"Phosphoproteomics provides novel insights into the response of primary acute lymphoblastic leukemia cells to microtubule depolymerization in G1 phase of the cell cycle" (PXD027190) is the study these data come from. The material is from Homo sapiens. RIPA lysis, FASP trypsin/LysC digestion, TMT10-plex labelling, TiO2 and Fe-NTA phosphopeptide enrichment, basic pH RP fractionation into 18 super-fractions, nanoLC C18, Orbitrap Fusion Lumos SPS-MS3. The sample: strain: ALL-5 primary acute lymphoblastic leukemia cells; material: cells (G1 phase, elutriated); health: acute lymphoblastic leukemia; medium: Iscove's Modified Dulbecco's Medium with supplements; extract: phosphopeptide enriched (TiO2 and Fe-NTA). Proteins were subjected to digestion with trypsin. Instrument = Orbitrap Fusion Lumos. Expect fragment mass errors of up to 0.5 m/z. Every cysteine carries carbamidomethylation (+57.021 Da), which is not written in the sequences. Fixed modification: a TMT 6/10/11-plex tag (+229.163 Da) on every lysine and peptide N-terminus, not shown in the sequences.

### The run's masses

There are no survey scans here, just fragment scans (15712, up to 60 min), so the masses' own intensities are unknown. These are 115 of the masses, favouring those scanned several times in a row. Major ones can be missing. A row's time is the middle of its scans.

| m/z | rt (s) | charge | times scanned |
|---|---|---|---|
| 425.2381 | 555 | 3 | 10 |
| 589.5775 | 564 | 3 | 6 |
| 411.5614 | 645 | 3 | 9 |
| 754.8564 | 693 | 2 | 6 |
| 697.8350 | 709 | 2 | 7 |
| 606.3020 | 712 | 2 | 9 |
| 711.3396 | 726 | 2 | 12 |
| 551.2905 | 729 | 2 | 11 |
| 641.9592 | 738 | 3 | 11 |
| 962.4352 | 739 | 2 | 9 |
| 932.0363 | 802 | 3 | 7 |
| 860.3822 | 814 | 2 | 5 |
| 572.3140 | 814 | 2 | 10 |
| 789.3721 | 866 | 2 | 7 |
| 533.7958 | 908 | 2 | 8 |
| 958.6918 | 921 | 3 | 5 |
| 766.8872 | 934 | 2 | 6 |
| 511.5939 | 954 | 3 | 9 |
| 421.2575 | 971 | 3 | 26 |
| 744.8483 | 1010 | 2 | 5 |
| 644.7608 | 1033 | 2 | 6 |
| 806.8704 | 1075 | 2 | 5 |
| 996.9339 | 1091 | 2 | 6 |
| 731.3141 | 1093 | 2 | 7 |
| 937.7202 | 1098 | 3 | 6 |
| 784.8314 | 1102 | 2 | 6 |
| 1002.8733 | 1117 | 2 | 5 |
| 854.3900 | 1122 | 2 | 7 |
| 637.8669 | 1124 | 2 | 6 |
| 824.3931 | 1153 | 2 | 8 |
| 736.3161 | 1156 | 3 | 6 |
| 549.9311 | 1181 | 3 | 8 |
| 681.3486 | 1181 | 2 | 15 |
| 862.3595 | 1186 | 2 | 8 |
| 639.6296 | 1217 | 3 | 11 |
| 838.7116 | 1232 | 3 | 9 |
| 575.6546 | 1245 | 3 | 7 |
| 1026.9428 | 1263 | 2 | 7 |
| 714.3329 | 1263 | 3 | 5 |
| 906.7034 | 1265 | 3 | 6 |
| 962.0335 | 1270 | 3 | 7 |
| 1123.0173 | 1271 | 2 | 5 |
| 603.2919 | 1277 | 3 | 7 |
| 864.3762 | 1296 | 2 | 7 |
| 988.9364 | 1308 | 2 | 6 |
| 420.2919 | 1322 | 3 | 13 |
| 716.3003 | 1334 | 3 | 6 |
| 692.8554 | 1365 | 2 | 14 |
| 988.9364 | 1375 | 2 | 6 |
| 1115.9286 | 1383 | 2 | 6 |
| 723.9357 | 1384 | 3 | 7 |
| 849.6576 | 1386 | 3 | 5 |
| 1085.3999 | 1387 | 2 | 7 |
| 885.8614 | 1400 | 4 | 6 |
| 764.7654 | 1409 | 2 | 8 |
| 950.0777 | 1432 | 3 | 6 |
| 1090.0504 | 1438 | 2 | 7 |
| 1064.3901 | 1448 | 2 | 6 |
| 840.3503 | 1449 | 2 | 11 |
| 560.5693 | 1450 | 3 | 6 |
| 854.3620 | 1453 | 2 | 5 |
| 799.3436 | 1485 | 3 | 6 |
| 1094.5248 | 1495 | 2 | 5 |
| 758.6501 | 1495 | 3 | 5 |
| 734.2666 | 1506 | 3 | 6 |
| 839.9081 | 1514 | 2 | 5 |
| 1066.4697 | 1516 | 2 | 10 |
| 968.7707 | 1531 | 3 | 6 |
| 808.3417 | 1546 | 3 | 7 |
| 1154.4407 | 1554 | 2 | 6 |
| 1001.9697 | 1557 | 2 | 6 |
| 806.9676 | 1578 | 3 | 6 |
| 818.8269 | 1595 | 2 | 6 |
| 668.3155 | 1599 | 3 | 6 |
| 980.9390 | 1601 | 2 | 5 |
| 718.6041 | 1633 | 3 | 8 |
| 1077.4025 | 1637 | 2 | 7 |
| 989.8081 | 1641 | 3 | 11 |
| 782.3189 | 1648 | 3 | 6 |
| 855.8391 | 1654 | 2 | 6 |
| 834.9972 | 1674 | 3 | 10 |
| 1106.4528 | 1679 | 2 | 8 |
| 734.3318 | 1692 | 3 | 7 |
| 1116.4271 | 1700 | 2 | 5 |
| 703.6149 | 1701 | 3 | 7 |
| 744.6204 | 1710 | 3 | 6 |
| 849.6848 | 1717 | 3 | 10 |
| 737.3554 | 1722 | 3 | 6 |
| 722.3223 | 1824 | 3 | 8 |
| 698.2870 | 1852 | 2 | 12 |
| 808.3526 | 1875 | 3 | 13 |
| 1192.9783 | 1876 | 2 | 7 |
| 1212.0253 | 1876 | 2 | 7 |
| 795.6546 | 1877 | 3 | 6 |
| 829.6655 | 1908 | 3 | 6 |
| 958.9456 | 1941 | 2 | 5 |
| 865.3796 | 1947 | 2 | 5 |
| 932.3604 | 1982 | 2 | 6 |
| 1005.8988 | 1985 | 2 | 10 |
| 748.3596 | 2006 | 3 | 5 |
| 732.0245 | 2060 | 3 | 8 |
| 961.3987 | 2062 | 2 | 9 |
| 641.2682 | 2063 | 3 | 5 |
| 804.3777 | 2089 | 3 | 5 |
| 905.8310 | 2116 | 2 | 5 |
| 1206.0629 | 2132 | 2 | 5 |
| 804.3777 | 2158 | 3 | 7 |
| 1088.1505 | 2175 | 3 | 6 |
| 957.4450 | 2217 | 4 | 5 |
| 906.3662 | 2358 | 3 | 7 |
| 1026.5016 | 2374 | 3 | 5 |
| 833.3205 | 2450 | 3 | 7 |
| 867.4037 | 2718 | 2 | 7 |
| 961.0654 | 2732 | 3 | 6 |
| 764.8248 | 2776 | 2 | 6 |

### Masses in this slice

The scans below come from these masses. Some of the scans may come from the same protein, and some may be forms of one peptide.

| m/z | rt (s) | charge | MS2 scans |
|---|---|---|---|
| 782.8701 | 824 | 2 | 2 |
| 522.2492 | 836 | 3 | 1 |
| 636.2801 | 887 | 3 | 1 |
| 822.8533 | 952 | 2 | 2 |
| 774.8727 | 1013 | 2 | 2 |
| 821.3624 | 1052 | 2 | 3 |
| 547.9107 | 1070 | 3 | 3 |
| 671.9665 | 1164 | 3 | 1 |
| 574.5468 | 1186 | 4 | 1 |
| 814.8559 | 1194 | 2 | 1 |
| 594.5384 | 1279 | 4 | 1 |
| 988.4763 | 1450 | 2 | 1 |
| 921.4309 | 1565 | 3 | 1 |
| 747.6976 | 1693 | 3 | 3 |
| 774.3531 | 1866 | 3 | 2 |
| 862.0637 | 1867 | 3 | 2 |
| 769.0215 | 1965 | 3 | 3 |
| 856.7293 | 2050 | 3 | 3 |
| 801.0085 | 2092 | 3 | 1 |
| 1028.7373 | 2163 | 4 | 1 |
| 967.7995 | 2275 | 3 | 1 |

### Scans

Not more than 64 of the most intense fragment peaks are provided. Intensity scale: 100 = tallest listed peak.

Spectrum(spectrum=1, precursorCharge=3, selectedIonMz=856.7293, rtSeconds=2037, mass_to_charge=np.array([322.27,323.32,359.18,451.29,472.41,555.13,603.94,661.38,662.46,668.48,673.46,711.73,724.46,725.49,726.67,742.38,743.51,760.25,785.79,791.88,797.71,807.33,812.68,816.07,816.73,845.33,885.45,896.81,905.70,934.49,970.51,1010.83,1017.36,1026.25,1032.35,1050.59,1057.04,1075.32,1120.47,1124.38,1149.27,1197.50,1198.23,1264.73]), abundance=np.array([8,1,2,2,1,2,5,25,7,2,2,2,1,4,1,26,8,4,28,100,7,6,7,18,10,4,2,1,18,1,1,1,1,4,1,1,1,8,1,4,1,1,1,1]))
Candidate: ELSNS(ph)PLRENSFGS(ph)PLEFR (probable, 85%); else ELSNSPLRENS(ph)FGS(ph)PLEFR (outside chance, 5%); else ELS(ph)NSPLRENSFGS(ph)PLEFR (outside chance, 5%)
Positional isomers that this scan does not fully resolve.
Explained peaks (top candidate):
  322.27 y2
  359.18 b1
  451.29 y3
  555.13 b8-H3PO4²⁺
  603.94 b8²⁺
  661.38 y5
  662.46 y5 13C
  668.48 b9²⁺
  725.49 b10²⁺
  742.38 b5-H3PO4
  743.51 b5-H3PO4 13C
  807.33 y13-H2O²⁺
  816.07 y14-H3PO4²⁺
  816.73 y13²⁺
  905.70 b14-H3PO4²⁺
  934.49 y8-H3PO4
  1075.32 b17-H3PO4²⁺
  1124.38 b17²⁺

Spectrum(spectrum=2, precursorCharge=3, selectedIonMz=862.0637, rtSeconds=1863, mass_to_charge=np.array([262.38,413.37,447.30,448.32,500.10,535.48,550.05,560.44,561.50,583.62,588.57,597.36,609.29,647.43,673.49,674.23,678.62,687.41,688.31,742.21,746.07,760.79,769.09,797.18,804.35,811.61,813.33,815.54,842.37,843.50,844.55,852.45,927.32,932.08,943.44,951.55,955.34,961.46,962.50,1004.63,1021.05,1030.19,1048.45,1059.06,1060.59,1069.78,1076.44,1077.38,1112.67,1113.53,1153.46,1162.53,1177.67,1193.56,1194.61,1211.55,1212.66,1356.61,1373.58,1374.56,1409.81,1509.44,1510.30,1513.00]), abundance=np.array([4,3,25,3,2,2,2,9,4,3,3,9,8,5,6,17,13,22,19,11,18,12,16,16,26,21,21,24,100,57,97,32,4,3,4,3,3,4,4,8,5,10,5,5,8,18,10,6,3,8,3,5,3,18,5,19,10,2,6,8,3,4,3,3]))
Candidate: FQSDS(ph)SSYPTVDSNSLLGQSR (uncertain, 40%); else FQS(ph)DSSSYPTVDSNSLLGQSR (outside chance, 35%); else FQSDSS(ph)SYPTVDSNSLLGQSR (outside chance, 15%)
Positional isomers that this scan does not fully resolve.
Explained peaks (top candidate):
  262.38 y2
  447.30 y4
  448.32 y4 13C
  560.44 y5
  561.50 y5 13C
  588.57 y11²⁺
  673.49 y6
  678.62 y13-H2O²⁺
  687.41 y13²⁺
  746.07 b11-H2O²⁺
  760.79 y7 or y14-NH3²⁺
  769.09 y14²⁺
  1048.45 b7
  1060.59 b17-H2O²⁺
  1069.78 b17²⁺
  1076.44 y10
  1077.38 y10 13C
  1113.53 b8-H3PO4
  1193.56 b8-H2O
  1211.55 b8
  1212.66 b8 13C
  1373.58 y13
  1409.81 b10

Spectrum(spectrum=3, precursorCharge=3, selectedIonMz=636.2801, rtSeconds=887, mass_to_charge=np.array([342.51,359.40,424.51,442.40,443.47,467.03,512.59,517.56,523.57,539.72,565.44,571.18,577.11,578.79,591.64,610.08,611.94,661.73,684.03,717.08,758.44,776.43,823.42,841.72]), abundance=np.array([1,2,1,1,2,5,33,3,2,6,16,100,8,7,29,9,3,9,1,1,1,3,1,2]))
Candidate: SGS(ph)S(ph)PGLRDGSGTPSR (uncertain, 45%); else S(ph)GSS(ph)PGLRDGSGTPSR (uncertain, 40%)
Positional isomers that this scan does not fully resolve.
Explained peaks (top candidate):
  467.03 y9²⁺
  591.64 y12-H2O²⁺
  661.73 y7
  776.43 y8

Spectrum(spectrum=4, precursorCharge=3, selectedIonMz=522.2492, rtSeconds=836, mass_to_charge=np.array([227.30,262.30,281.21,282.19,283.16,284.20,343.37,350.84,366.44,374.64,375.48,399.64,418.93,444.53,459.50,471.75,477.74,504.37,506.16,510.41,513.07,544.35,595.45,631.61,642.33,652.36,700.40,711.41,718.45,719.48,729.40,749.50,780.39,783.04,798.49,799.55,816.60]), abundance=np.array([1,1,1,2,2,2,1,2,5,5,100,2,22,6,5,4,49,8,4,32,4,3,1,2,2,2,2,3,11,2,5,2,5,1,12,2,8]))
Candidate: SS(ph)SASSPEM(ox)K (uncertain, 45%); else SSS(ph)ASSPEM(ox)K (outside chance, 35%); else S(ph)SSASSPEM(ox)K (outside chance, 20%)
Positional isomers that this scan does not fully resolve.
Explained peaks (top candidate):
  375.48 y4²⁺
  418.93 y5²⁺
  544.35 b4-H3PO4
  711.41 b5-H2O
  718.45 b6-H3PO4
  719.48 b6-H3PO4 13C
  729.40 b5
  749.50 y4
  798.49 b6-H2O
  799.55 b6-H2O 13C
  816.60 b6

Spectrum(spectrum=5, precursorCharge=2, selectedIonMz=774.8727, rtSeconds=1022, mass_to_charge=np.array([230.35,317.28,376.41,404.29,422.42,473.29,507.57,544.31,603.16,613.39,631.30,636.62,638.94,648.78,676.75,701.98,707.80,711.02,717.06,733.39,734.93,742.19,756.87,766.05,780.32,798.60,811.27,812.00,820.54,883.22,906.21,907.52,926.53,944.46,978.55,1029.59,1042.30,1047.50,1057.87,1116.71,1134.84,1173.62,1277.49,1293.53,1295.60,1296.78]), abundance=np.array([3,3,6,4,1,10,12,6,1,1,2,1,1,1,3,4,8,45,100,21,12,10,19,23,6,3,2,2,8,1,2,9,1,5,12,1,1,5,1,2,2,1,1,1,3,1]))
Candidate: SSS(ph)ASSPEMK (probable, 95%)
Explained peaks:
  317.28 b1
  376.41 y1
  404.29 b2
  473.29 b3-H3PO4
  507.57 y2
  544.31 b4-H3PO4
  631.30 b5-H3PO4
  733.39 y4
  766.05 precursor-H2O²⁺
  820.54 y5
  907.52 y6
  944.46 b8-H3PO4
  978.55 y7
  1047.50 y8-H3PO4

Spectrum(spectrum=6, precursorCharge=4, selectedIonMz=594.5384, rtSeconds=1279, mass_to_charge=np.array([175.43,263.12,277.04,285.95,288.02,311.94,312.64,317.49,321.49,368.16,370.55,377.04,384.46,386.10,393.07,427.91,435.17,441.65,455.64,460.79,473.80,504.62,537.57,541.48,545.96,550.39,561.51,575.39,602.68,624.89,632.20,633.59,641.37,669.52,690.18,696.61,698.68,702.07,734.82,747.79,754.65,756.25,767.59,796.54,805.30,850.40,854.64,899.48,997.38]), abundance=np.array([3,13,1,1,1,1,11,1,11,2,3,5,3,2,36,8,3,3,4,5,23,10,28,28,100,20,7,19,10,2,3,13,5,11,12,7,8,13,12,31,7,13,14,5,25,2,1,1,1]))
Candidate: SSS(ph)PVTELASRS(ph)PIRQDR (uncertain, 50%); else SS(ph)SPVTELASRS(ph)PIRQDR (outside chance, 25%); else S(ph)SSPVTELASRS(ph)PIRQDR (outside chance, 15%)
Positional isomers that this scan does not fully resolve.
Explained peaks (top candidate):
  393.07 y6²⁺ or y9-H2O³⁺
  602.68 y15³⁺
  633.59 y10²⁺
  669.52 b5-H3PO4 or y5-H2O
  690.18 y11²⁺
  747.79 b12-H3PO4²⁺
  754.65 y12²⁺
  756.25 y13-H3PO4²⁺
  767.59 b5 or y6-NH3
  805.30 y13²⁺ or y14-H3PO4²⁺
  899.48 b7-H3PO4

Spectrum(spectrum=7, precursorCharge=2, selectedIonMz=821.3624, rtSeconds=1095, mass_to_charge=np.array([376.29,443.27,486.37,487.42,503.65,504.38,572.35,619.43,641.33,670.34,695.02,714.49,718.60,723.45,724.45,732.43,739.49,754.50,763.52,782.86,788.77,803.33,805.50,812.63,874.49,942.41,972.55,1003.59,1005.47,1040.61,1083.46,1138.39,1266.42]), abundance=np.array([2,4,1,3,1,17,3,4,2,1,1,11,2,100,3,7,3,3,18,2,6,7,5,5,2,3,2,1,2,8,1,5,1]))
Candidate: S(ph)GSES(ph)SVDQK (uncertain, 55%); else SGS(ph)ES(ph)SVDQK (uncertain, 45%)
Positional isomers that this scan does not fully resolve.
Explained peaks (top candidate):
  376.29 y1
  443.27 b3-H3PO4
  486.37 y2-H2O
  487.42 y2-NH3
  504.38 y2
  572.35 b4-H3PO4
  619.43 y3
  670.34 b4
  739.49 b5-H3PO4
  805.50 y5
  812.63 precursor-H2O²⁺
  874.49 y6-H3PO4
  1003.59 y7-H3PO4
  1005.47 b7-H2O
  1040.61 b8-H3PO4
  1138.39 b8
  1266.42 b9

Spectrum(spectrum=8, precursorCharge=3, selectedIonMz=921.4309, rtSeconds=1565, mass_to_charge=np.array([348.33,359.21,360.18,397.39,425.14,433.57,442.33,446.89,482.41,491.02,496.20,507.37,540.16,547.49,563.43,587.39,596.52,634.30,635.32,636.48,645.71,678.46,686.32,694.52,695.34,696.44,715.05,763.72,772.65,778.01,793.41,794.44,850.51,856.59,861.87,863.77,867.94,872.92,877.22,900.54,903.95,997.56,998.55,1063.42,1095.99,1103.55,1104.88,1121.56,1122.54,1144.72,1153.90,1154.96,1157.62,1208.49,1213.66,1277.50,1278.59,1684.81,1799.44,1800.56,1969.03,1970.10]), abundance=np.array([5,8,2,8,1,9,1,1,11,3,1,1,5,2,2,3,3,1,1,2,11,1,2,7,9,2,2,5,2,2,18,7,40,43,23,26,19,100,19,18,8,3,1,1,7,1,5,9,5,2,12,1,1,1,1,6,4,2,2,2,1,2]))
Candidate: AGM(ox)SSNQSISS(ph)PVLDAVPRT(ph)PSR (favoured, 80%); else AGM(ox)SSNQSISS(ph)PVLDAVPRTPS(ph)R (outside chance, 15%)
Positional isomers that this scan does not fully resolve.
Explained peaks (top candidate):
  348.33 y6-H3PO4²⁺
  359.21 y3
  360.18 y3 13C
  433.57 y8-H3PO4²⁺
  442.33 y4-H3PO4
  482.41 y8²⁺
  491.02 y9-H3PO4²⁺
  540.16 y4
  547.49 y10-H3PO4²⁺
  596.52 y10²⁺
  645.71 y11²⁺ or y12-H3PO4²⁺
  694.52 y12²⁺
  695.34 y6-H3PO4
  793.41 y6 or b6
  872.92 y16-H3PO4²⁺
  900.54 b15²⁺
  1121.56 b9
  1122.54 b9 13C
  1153.90 b20-H3PO4²⁺ or y21-H3PO4²⁺
  1277.50 b11-H3PO4
  1278.59 b11-H3PO4 13C
  1684.81 b14
  1969.03 b18-H3PO4

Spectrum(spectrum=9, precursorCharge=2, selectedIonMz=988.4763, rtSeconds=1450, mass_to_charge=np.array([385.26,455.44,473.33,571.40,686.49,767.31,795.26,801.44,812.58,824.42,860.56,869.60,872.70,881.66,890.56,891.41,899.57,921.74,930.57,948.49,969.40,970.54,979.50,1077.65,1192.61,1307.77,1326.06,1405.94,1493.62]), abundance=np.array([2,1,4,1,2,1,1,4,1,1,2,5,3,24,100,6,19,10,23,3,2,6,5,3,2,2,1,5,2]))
Candidate: SSS(ph)PVTELASRS(ph)PIR (outside chance, 35%); else SSS(ph)PVT(ph)ELASRSPIR (outside chance, 20%); else SSS(ph)PVTELAS(ph)RSPIR (outside chance, 10%); else S(ph)SSPVTELASRS(ph)PIR (outside chance, 5%); else something else (outside chance, 30%)
Positional isomers that this scan does not fully resolve.
Explained peaks (top candidate):
  385.26 y3
  473.33 b3-H3PO4
  881.66 y8-H3PO4
  899.57 b7-H3PO4
  1307.77 y12-H3PO4
  1405.94 y12
  1493.62 b12-H3PO4

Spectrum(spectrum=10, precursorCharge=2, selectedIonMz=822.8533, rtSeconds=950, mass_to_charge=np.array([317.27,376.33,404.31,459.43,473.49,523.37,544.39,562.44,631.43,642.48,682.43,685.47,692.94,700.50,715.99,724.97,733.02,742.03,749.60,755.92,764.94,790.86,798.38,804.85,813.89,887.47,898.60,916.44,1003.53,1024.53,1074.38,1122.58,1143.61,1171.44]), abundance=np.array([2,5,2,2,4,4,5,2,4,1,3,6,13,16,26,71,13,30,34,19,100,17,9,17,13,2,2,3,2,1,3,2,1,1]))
Relative to scan 5, the neutral mass is about 95.96 Da heavier. Recurring here: that scan's b1 and b2. Moved by the same mass: that scan's y5 to 916.44, y6 to 1003.53, y7 to 1074.38.
Candidate: SSS(ph)ASS(ph)PEM(ox)K (favoured, 80%); else SSSAS(ph)S(ph)PEM(ox)K (outside chance, 10%); else SS(ph)SASS(ph)PEM(ox)K (outside chance, 5%)
Positional isomers that this scan does not fully resolve.
Explained peaks (top candidate):
  317.27 b1
  404.31 b2
  473.49 b3-H3PO4
  523.37 y2
  544.39 b4-H3PO4
  631.43 b5-H3PO4
  749.60 y4
  798.38 b6-H3PO4
  813.89 precursor-H2O²⁺
  916.44 y5
  1003.53 y6
  1024.53 b8-H3PO4
  1074.38 y7
  1143.61 y8-H3PO4
  1171.44 b9-H3PO4

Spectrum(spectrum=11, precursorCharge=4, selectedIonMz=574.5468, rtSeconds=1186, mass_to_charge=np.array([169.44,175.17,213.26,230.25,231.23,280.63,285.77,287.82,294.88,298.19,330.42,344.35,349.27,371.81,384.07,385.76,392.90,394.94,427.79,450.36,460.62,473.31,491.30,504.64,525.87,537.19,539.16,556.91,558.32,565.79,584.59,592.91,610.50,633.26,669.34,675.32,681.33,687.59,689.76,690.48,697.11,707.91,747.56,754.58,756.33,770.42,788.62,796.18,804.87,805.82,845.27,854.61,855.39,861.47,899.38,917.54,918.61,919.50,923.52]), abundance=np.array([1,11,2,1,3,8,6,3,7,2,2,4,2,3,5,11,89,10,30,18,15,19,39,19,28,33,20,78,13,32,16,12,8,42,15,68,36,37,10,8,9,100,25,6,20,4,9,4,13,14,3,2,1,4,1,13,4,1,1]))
Candidate: SSSPVTELASRS(ph)PIRQDR (probable, 90%); else SSSPVTELAS(ph)RSPIRQDR (outside chance, 10%)
Positional isomers that this scan does not fully resolve.
Explained peaks (top candidate):
  175.17 y1
  287.82 y4²⁺
  392.90 y6²⁺
  394.94 b6²⁺
  460.62 y11³⁺
  473.31 b3-H2O
  491.30 b3
  537.19 y13³⁺
  584.59 y10-H3PO4²⁺
  633.26 y10²⁺
  675.32 b17-H3PO4³⁺
  687.59 y5 or b5
  689.76 y11²⁺
  747.56 b12-H2O²⁺
  754.58 y12²⁺
  770.42 b6-H2O
  788.62 b6
  804.87 y13²⁺ or b13²⁺
  805.82 y14-H3PO4²⁺
  861.47 b14²⁺
  917.54 b7
  918.61 b7 13C

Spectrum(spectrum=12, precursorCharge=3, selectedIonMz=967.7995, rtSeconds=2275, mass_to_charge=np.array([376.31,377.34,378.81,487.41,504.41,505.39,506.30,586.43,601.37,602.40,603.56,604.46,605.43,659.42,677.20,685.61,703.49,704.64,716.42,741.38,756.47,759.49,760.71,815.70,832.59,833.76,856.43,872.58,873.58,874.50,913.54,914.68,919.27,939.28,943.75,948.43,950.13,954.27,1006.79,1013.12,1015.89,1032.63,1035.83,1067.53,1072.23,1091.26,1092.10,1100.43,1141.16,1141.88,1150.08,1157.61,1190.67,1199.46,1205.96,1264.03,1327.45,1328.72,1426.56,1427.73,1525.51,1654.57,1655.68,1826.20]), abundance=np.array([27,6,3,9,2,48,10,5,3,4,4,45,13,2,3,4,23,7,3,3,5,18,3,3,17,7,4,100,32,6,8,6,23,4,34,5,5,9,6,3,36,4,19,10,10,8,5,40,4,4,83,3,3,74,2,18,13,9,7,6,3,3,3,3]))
Candidate: EQNSALPTSS(ph)QDEELMEVVEK (favoured, 80%); else EQNSALPTS(ph)SQDEELMEVVEK (outside chance, 15%)
Positional isomers that this scan does not fully resolve.
Explained peaks (top candidate):
  376.31 y1
  377.34 y1 13C
  487.41 b2 or y2-H2O
  505.39 y2
  506.30 y2 13C
  586.43 y3-H2O
  601.37 b3
  604.46 y3
  605.43 y3 13C
  685.61 y4-H2O
  703.49 y4
  704.64 y4 13C
  716.42 y10-H2O²⁺
  741.38 b5-H2O
  759.49 b5
  832.59 y5
  833.76 y5 13C
  872.58 b6
  873.58 b6 13C
  913.54 b14²⁺
  1015.89 y15²⁺
  1035.83 b16²⁺
  1072.23 y16²⁺
  1100.43 b17²⁺ or b18-H3PO4²⁺
  1157.61 b9
  1199.46 b19²⁺
  1264.03 b20²⁺

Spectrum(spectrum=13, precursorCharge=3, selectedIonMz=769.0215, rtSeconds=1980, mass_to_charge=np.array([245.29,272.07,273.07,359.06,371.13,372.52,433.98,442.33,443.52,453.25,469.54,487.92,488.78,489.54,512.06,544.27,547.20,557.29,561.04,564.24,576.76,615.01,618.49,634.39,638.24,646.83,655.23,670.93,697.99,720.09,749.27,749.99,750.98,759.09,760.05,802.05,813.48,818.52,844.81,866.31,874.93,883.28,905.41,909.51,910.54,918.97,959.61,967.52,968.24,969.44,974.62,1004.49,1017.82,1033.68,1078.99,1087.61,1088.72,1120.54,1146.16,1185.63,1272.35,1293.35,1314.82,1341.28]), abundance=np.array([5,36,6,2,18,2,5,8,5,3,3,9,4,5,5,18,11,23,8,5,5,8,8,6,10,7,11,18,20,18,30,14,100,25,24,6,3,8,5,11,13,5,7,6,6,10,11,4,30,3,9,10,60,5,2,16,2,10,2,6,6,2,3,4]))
Candidate: AGMSSNQS(ph)ISS(ph)PVLDAVPR (probable, 85%); else AGMSS(ph)NQSISS(ph)PVLDAVPR (outside chance, 5%)
Positional isomers that this scan does not fully resolve.
Explained peaks (top candidate):
  272.07 y2
  371.13 y3
  442.33 y4
  544.27 b9-H3PO4²⁺
  557.29 y5
  720.09 b11²⁺ or b12-H3PO4²⁺
  749.27 a6
  818.52 b13²⁺
  866.31 y8
  874.93 b14²⁺
  883.28 b15-H3PO4²⁺
  905.41 b7
  918.97 b16-H3PO4²⁺
  968.24 b16²⁺ or b17-H3PO4²⁺
  974.62 y17²⁺
  1017.82 b17²⁺
  1120.54 y10
  1185.63 b9
  1272.35 b10

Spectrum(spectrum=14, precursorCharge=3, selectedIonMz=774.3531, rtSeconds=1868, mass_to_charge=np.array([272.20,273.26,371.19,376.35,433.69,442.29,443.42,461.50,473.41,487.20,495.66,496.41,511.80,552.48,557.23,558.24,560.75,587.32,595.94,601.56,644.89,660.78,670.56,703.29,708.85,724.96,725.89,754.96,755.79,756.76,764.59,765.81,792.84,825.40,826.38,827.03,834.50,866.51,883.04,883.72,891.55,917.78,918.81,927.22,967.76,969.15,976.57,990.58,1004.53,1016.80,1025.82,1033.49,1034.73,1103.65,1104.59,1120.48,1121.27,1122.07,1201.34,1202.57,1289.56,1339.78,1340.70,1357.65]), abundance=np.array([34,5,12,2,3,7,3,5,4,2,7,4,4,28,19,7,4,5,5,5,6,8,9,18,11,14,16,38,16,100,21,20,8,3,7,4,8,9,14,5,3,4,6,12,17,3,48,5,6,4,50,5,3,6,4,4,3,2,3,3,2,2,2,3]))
Relative to scan 13, the neutral mass is about 15.99 Da heavier. Recurring here: scan 13's y2, y3, y4, y5, y8 and y10. Moved by the same mass, divided by the ion's charge: that scan's b13²⁺ to 826.38, b14²⁺ to 883.04, b17²⁺ to 1025.82.
Candidate: AGM(ox)S(ph)SNQSISS(ph)PVLDAVPR (uncertain, 60%); else AGM(ox)SS(ph)NQSISS(ph)PVLDAVPR (outside chance, 25%); else AGM(ox)SSNQS(ph)ISS(ph)PVLDAVPR (outside chance, 10%)
Positional isomers that this scan does not fully resolve.
Explained peaks (top candidate):
  272.20 y2
  371.19 y3
  442.29 y4
  511.80 y10-H3PO4²⁺
  552.48 b9-H3PO4²⁺ or y10-NH3²⁺
  557.23 y5
  558.24 y5 13C
  560.75 y10²⁺
  595.94 b10-H3PO4²⁺
  644.89 b10²⁺
  660.78 y12²⁺
  670.56 y6
  724.96 y13²⁺
  825.40 y15²⁺
  826.38 b13²⁺
  866.51 y8
  883.04 b14²⁺
  891.55 b15-H3PO4²⁺
  927.22 b16-H3PO4²⁺
  990.58 b8-H3PO4
  1025.82 b17²⁺
  1033.49 y9
  1120.48 y10
  1357.65 b11-H3PO4

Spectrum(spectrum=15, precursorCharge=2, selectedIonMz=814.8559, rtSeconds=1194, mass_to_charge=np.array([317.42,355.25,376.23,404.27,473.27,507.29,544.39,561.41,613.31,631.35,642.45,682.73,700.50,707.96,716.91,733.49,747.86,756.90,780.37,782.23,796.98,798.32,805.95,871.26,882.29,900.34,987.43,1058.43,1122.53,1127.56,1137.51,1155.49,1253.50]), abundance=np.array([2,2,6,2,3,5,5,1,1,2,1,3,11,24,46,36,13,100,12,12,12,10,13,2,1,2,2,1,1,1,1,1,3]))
Relative to scan 5, the neutral mass is about 79.97 Da heavier. The peaks in common include scan 5's b2, y2 and y4. Moved by the same mass: scan 5's y6 to 987.43.
Candidate: SSS(ph)ASS(ph)PEMK (probable, 95%)
Explained peaks:
  404.27 b2
  473.27 b3-H3PO4
  507.29 y2
  544.39 b4-H3PO4
  631.35 b5-H3PO4
  733.49 y4
  798.32 b6-H3PO4
  805.95 precursor-H2O²⁺
  987.43 y6
  1127.56 y8-H3PO4
  1155.49 b9-H3PO4
  1253.50 b9

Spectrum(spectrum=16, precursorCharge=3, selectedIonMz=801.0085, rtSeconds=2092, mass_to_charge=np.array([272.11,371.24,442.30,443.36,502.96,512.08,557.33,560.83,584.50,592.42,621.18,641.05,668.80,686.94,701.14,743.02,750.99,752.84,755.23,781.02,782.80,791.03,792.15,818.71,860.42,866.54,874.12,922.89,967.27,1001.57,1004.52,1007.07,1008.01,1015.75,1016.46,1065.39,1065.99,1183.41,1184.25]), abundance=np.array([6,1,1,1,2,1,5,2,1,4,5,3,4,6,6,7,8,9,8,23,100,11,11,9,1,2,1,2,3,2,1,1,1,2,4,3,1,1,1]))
Candidate: AGM(ox)SS(ph)NQS(ph)ISS(ph)PVLDAVPR (outside chance, 30%); else AGM(ox)S(ph)S(ph)NQSISS(ph)PVLDAVPR (outside chance, 20%); else AGM(ox)S(ph)SNQS(ph)ISS(ph)PVLDAVPR (outside chance, 20%); else something else (outside chance, 30%)
Positional isomers that this scan does not fully resolve.
Explained peaks (top candidate):
  272.11 y2
  557.33 y5
  701.14 y12²⁺
  922.89 b14²⁺
  967.27 b16-H3PO4²⁺

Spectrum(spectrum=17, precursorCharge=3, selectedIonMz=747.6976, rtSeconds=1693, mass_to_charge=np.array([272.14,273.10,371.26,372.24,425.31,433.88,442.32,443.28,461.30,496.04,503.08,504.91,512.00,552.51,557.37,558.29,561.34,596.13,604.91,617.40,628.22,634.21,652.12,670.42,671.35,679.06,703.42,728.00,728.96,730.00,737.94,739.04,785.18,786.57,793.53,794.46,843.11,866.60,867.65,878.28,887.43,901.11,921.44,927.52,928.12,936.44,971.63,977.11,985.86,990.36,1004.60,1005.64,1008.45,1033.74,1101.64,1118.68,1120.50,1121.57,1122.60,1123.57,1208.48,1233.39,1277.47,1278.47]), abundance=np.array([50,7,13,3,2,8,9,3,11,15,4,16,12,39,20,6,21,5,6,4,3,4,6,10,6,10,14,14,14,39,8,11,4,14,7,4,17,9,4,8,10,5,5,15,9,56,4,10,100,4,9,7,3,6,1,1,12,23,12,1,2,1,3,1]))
Against scan 13, the neutral mass is about 63.97 Da lighter. Shared peaks include scan 13's y2, y3, y4, y5, y8 and y10. Moved by the same mass, divided by the ion's charge: that scan's b9 to 1121.57, b10 to 1208.48, b13²⁺ to 786.57, b14²⁺ to 843.11, b17²⁺ to 985.86.
Candidate: AGM(ox)SSNQSISS(ph)PVLDAVPR (secure, 98%)
Explained peaks:
  272.14 y2
  371.26 y3
  372.24 y3 13C
  433.88 y8²⁺
  442.32 y4
  443.28 y4 13C
  461.30 b7²⁺
  512.00 y10-H3PO4²⁺
  552.51 b9-H2O²⁺
  557.37 y5
  558.29 y5 13C
  604.91 b10²⁺
  617.40 y11²⁺
  670.42 y6
  679.06 b5 or b11-H2O²⁺
  728.00 b12-H2O²⁺
  786.57 b13²⁺
  793.53 b6
  794.46 b6 13C
  843.11 b14²⁺
  866.60 y8
  867.65 y8 13C
  887.43 b16-H3PO4²⁺
  921.44 b7
  985.86 b17²⁺
  990.36 b8-H2O
  1008.45 b8
  1120.50 y10
  1121.57 b9
  1122.60 b9 13C
  1208.48 b10
  1277.47 b11-H3PO4
  1278.47 b11-H3PO4 13C

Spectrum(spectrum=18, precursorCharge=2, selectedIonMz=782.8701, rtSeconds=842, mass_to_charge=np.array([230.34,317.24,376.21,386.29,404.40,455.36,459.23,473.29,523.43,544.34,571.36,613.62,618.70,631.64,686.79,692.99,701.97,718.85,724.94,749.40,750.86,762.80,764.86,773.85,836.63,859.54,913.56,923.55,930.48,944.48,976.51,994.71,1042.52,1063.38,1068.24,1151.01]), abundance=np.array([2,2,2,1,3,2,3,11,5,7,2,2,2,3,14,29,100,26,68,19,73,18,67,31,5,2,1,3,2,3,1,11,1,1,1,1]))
Against scan 5, this peptide measures about 15.99 Da heavier. The peaks in common include scan 5's b1 and b2. Shifted by that mass: scan 5's y2 to 523.43, y4 to 749.40, y5 to 836.63, y6 to 923.55, y7 to 994.71.
Candidate: SSS(ph)ASSPEM(ox)K (probable, 85%); else SS(ph)SASSPEM(ox)K (outside chance, 10%)
Positional isomers that this scan does not fully resolve.
Explained peaks (top candidate):
  317.24 b1
  404.40 b2
  473.29 b3-H3PO4
  523.43 y2
  544.34 b4-H3PO4
  571.36 b3
  631.64 b5-H3PO4
  749.40 y4
  773.85 precursor-H2O²⁺
  836.63 y5
  913.56 b7
  923.55 y6
  944.48 b8-H3PO4
  994.71 y7
  1042.52 b8

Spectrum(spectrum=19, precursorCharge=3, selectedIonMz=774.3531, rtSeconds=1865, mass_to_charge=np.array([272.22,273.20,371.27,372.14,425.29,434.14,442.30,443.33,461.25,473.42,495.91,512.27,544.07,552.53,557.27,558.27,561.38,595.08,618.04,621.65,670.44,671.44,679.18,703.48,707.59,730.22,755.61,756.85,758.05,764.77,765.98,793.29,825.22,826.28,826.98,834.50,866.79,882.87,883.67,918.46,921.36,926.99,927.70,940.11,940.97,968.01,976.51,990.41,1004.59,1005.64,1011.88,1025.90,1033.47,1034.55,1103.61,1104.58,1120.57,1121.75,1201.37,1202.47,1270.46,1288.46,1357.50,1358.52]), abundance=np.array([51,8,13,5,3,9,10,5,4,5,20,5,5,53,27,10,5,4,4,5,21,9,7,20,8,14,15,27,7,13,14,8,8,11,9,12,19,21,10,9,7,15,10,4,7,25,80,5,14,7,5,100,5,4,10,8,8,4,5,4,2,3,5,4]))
Relative to scan 17, the neutral mass is about 79.97 Da heavier. The peaks in common include scan 17's b6, b7, y2, y3, y4, y5, y6 and y10. Shifted by that mass, divided by the ion's charge: scan 17's b10 to 1288.46, b13²⁺ to 826.28, b14²⁺ to 882.87, b17²⁺ to 1025.90.
Candidate: AGM(ox)SSNQS(ph)ISS(ph)PVLDAVPR (favoured, 65%); else AGM(ox)SSNQSIS(ph)S(ph)PVLDAVPR (outside chance, 30%)
Positional isomers that this scan does not fully resolve.
Explained peaks (top candidate):
  272.22 y2
  371.27 y3
  372.14 y3 13C
  425.29 y4-NH3
  442.30 y4
  495.91 b8-H3PO4²⁺
  552.53 b9-H3PO4²⁺
  557.27 y5
  558.27 y5 13C
  670.44 y6
  671.44 y6 13C
  764.77 y13²⁺
  793.29 b6
  826.28 b13²⁺
  882.87 b14²⁺
  921.36 b7
  926.99 b16-H3PO4²⁺
  990.41 b8-H3PO4
  1025.90 b17²⁺
  1033.47 y9
  1103.61 b9-H3PO4
  1104.58 b9-H3PO4 13C
  1120.57 y10
  1121.75 y10 13C
  1288.46 b10

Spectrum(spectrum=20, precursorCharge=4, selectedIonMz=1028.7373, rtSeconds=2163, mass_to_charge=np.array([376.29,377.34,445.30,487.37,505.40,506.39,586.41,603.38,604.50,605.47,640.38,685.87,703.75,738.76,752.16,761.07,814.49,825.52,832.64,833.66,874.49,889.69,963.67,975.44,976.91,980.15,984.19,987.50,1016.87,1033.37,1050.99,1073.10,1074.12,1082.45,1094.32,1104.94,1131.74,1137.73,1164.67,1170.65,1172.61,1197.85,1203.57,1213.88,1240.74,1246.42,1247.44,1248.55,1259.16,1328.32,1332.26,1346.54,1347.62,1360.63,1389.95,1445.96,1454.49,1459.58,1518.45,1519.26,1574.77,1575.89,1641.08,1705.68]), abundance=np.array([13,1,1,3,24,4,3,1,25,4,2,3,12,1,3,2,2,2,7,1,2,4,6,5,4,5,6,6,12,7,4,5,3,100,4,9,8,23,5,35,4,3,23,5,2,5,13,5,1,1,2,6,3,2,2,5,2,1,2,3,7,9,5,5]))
Candidate: SGAGS(ph)S(ph)PETKEQNSALPTSSQDEELMEVVEK (favoured, 65%); else SGAGSS(ph)PET(ph)KEQNSALPTSSQDEELMEVVEK (outside chance, 10%); else SGAGSS(ph)PETKEQNS(ph)ALPTSSQDEELMEVVEK (outside chance, 5%); else S(ph)GAGSS(ph)PETKEQNSALPTSSQDEELMEVVEK (outside chance, 5%)
Positional isomers that this scan does not fully resolve.
Explained peaks (top candidate):
  376.29 y1
  377.34 y1 13C
  445.30 b3
  487.37 y2-H2O
  505.40 y2
  506.39 y2 13C
  586.41 y3-H2O
  604.50 y3
  605.47 y3 13C
  703.75 y4
  761.07 b10²⁺
  825.52 b11²⁺
  832.64 y5
  833.66 y5 13C
  889.69 b12²⁺
  963.67 y6
  976.91 b15-H3PO4²⁺
  1016.87 b15-H2O²⁺ or b15-NH3²⁺
  1033.37 b16-H3PO4²⁺
  1073.10 b16-H2O²⁺
  1082.45 b16²⁺
  1170.65 b28³⁺ or b29-H3PO4³⁺
  1389.95 b22²⁺
  1454.49 b23²⁺
  1641.08 b26²⁺

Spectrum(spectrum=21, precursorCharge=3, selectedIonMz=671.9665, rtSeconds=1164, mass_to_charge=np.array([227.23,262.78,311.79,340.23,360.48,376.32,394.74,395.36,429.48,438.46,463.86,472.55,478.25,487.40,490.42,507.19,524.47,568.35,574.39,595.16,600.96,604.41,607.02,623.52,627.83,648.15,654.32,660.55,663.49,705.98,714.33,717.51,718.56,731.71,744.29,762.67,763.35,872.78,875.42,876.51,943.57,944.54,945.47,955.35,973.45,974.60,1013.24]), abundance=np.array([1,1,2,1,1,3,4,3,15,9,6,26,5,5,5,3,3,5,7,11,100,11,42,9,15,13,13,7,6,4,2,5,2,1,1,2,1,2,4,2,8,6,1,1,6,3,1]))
Candidate: S(ph)RS(ph)PSS(ph)PELNNK (favoured, 65%); else SRS(ph)PS(ph)S(ph)PELNNK (outside chance, 20%); else something else (outside chance, 15%)
Positional isomers that this scan does not fully resolve.
Explained peaks (top candidate):
  311.79 b3-H3PO4²⁺
  376.32 y1
  472.55 y6²⁺
  487.40 b6-H3PO4²⁺
  490.42 y2
  604.41 y3
  648.15 y9²⁺
  705.98 b9²⁺
  717.51 y4
  718.56 y4 13C
  943.57 y6
  973.45 b6-H3PO4
  974.60 b6-H3PO4 13C

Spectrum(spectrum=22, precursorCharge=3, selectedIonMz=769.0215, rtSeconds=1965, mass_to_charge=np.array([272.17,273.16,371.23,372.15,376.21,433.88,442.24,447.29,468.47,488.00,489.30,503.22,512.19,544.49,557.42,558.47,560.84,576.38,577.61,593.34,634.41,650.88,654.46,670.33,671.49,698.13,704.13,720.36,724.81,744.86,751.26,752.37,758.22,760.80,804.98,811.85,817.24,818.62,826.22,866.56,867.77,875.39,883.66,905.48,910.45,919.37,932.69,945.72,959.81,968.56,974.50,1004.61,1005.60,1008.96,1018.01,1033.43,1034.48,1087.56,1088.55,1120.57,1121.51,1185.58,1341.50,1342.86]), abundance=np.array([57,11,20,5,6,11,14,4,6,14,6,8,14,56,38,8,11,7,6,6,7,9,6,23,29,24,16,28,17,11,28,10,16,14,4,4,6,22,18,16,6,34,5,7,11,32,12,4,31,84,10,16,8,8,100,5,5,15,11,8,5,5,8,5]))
Candidate: AGMSS(ph)NQSISS(ph)PVLDAVPR (uncertain, 45%); else AGMSSNQS(ph)ISS(ph)PVLDAVPR (outside chance, 35%); else AGMS(ph)SNQSISS(ph)PVLDAVPR (outside chance, 10%)
Positional isomers that this scan does not fully resolve.
Explained peaks (top candidate):
  272.17 y2
  371.23 y3
  372.15 y3 13C
  433.88 y8²⁺
  442.24 y4
  468.47 y9-H3PO4²⁺
  489.30 b3
  544.49 b9-H3PO4²⁺
  557.42 y5
  558.47 y5 13C
  560.84 y10²⁺
  576.38 b4
  593.34 b9²⁺
  670.33 y6
  671.49 b11-H3PO4²⁺
  724.81 y13²⁺
  818.62 b13²⁺
  826.22 b14-H3PO4²⁺
  866.56 y8
  883.66 b15-H3PO4²⁺
  919.37 b16-H3PO4²⁺
  932.69 b15²⁺
  974.50 b8-H3PO4 or y17²⁺
  1033.43 y9
  1087.56 b9-H3PO4
  1088.55 b9-H3PO4 13C
  1120.57 y10
  1121.51 y10 13C
  1185.58 b9
  1341.50 b11-H3PO4

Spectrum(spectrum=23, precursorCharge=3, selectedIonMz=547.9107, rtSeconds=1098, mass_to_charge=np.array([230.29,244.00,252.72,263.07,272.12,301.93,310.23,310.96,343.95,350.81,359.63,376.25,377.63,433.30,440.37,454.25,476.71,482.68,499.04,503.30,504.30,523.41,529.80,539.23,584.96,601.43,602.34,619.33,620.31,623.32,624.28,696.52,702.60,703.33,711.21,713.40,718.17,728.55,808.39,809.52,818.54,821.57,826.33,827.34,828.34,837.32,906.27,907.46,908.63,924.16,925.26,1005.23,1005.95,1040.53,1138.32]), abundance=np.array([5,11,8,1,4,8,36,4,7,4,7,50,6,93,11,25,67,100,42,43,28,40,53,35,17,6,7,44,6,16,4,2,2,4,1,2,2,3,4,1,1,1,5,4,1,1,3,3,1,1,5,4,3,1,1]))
Candidate: S(ph)GS(ph)ESSVDQK (favoured, 70%); else S(ph)GSES(ph)SVDQK (outside chance, 20%); else SGS(ph)ES(ph)SVDQK (outside chance, 10%)
Positional isomers that this scan does not fully resolve.
Explained peaks (top candidate):
  252.72 y2²⁺
  310.23 y3²⁺
  359.63 y4²⁺
  376.25 y1
  454.25 b2
  503.30 b7-H2O²⁺
  584.96 b9-H3PO4²⁺
  601.43 y3-H2O
  602.34 y3-NH3
  619.33 y3
  620.31 y3 13C
  623.32 y9²⁺
  826.33 b6-H3PO4
  837.32 b5
  906.27 b6-H2O
  925.26 b7-H3PO4
  1005.23 b7-H2O
  1040.53 b8-H3PO4
  1138.32 b8

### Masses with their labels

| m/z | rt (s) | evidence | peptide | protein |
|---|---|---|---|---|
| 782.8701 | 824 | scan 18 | SSS(ph)ASSPEM(ox)K (site uncertain) | SRRM2 |
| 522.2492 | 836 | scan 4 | SS(ph)SASSPEM(ox)K (site uncertain) | SRRM2 |
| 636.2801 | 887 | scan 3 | SGS(ph)S(ph)PGLRDGSGTPSR (site uncertain) | SRRM2 |
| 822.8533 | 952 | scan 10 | SSS(ph)ASS(ph)PEM(ox)K (site uncertain) | SRRM2 |
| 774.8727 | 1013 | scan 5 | SSS(ph)ASSPEMK | SRRM2 |
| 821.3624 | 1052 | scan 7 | S(ph)GSES(ph)SVDQK (site uncertain) | SRRM2 |
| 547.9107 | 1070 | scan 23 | S(ph)GS(ph)ESSVDQK (site uncertain) | SRRM2 |
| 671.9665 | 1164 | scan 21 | S(ph)RS(ph)PSS(ph)PELNNK (site uncertain) | SRRM2 |
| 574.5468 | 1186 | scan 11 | SSSPVTELASRS(ph)PIRQDR (site uncertain) | SRRM2 |
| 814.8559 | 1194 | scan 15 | SSS(ph)ASS(ph)PEMK | SRRM2 |
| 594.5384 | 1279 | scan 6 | SSS(ph)PVTELASRS(ph)PIRQDR (site uncertain) | SRRM2 |
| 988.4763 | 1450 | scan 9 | SSS(ph)PVTELASRS(ph)PIR (only a guess) | SRRM2, if the peptide is right |
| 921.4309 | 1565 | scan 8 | AGM(ox)SSNQSISS(ph)PVLDAVPRT(ph)PSR (site uncertain) | SRRM2 |
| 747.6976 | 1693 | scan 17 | AGM(ox)SSNQSISS(ph)PVLDAVPR | SRRM2 |
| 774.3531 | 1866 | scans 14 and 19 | AGM(ox)SSNQS(ph)ISS(ph)PVLDAVPR (site uncertain) | SRRM2 |
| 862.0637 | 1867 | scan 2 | FQSDS(ph)SSYPTVDSNSLLGQSR (site uncertain) | SRRM2 |
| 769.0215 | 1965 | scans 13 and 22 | AGMSSNQS(ph)ISS(ph)PVLDAVPR (site uncertain) | SRRM2 |
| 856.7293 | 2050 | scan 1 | ELSNS(ph)PLRENSFGS(ph)PLEFR (site uncertain) | SRRM2 |
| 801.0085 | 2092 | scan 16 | AGM(ox)SS(ph)NQS(ph)ISS(ph)PVLDAVPR (only a guess) | SRRM2, if the peptide is right |
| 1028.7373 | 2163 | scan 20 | SGAGS(ph)S(ph)PETKEQNSALPTSSQDEELMEVVEK (site uncertain) | SRRM2 |
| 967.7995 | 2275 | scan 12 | EQNSALPTSS(ph)QDEELMEVVEK (site uncertain) | SRRM2 |

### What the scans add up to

- Scans 1, 2, 3, 4, 5, 6, 7, 8, 10, 11, 12, 13, 14, 15, 17, 18, 19, 20, 21, 22 and 23: 11 peptides of Serine/arginine repetitive matrix protein 2 (SRRM2, Q9UQ35). These scans cover residues 1101-1118, 1138-1158, 1214-1244, 1316-1334, 1394-1416, 1419-1428, 1441-1456, 1497-1508 and 1517-1526 of its 2752 residues. Scans 9 and 16 may belong here too.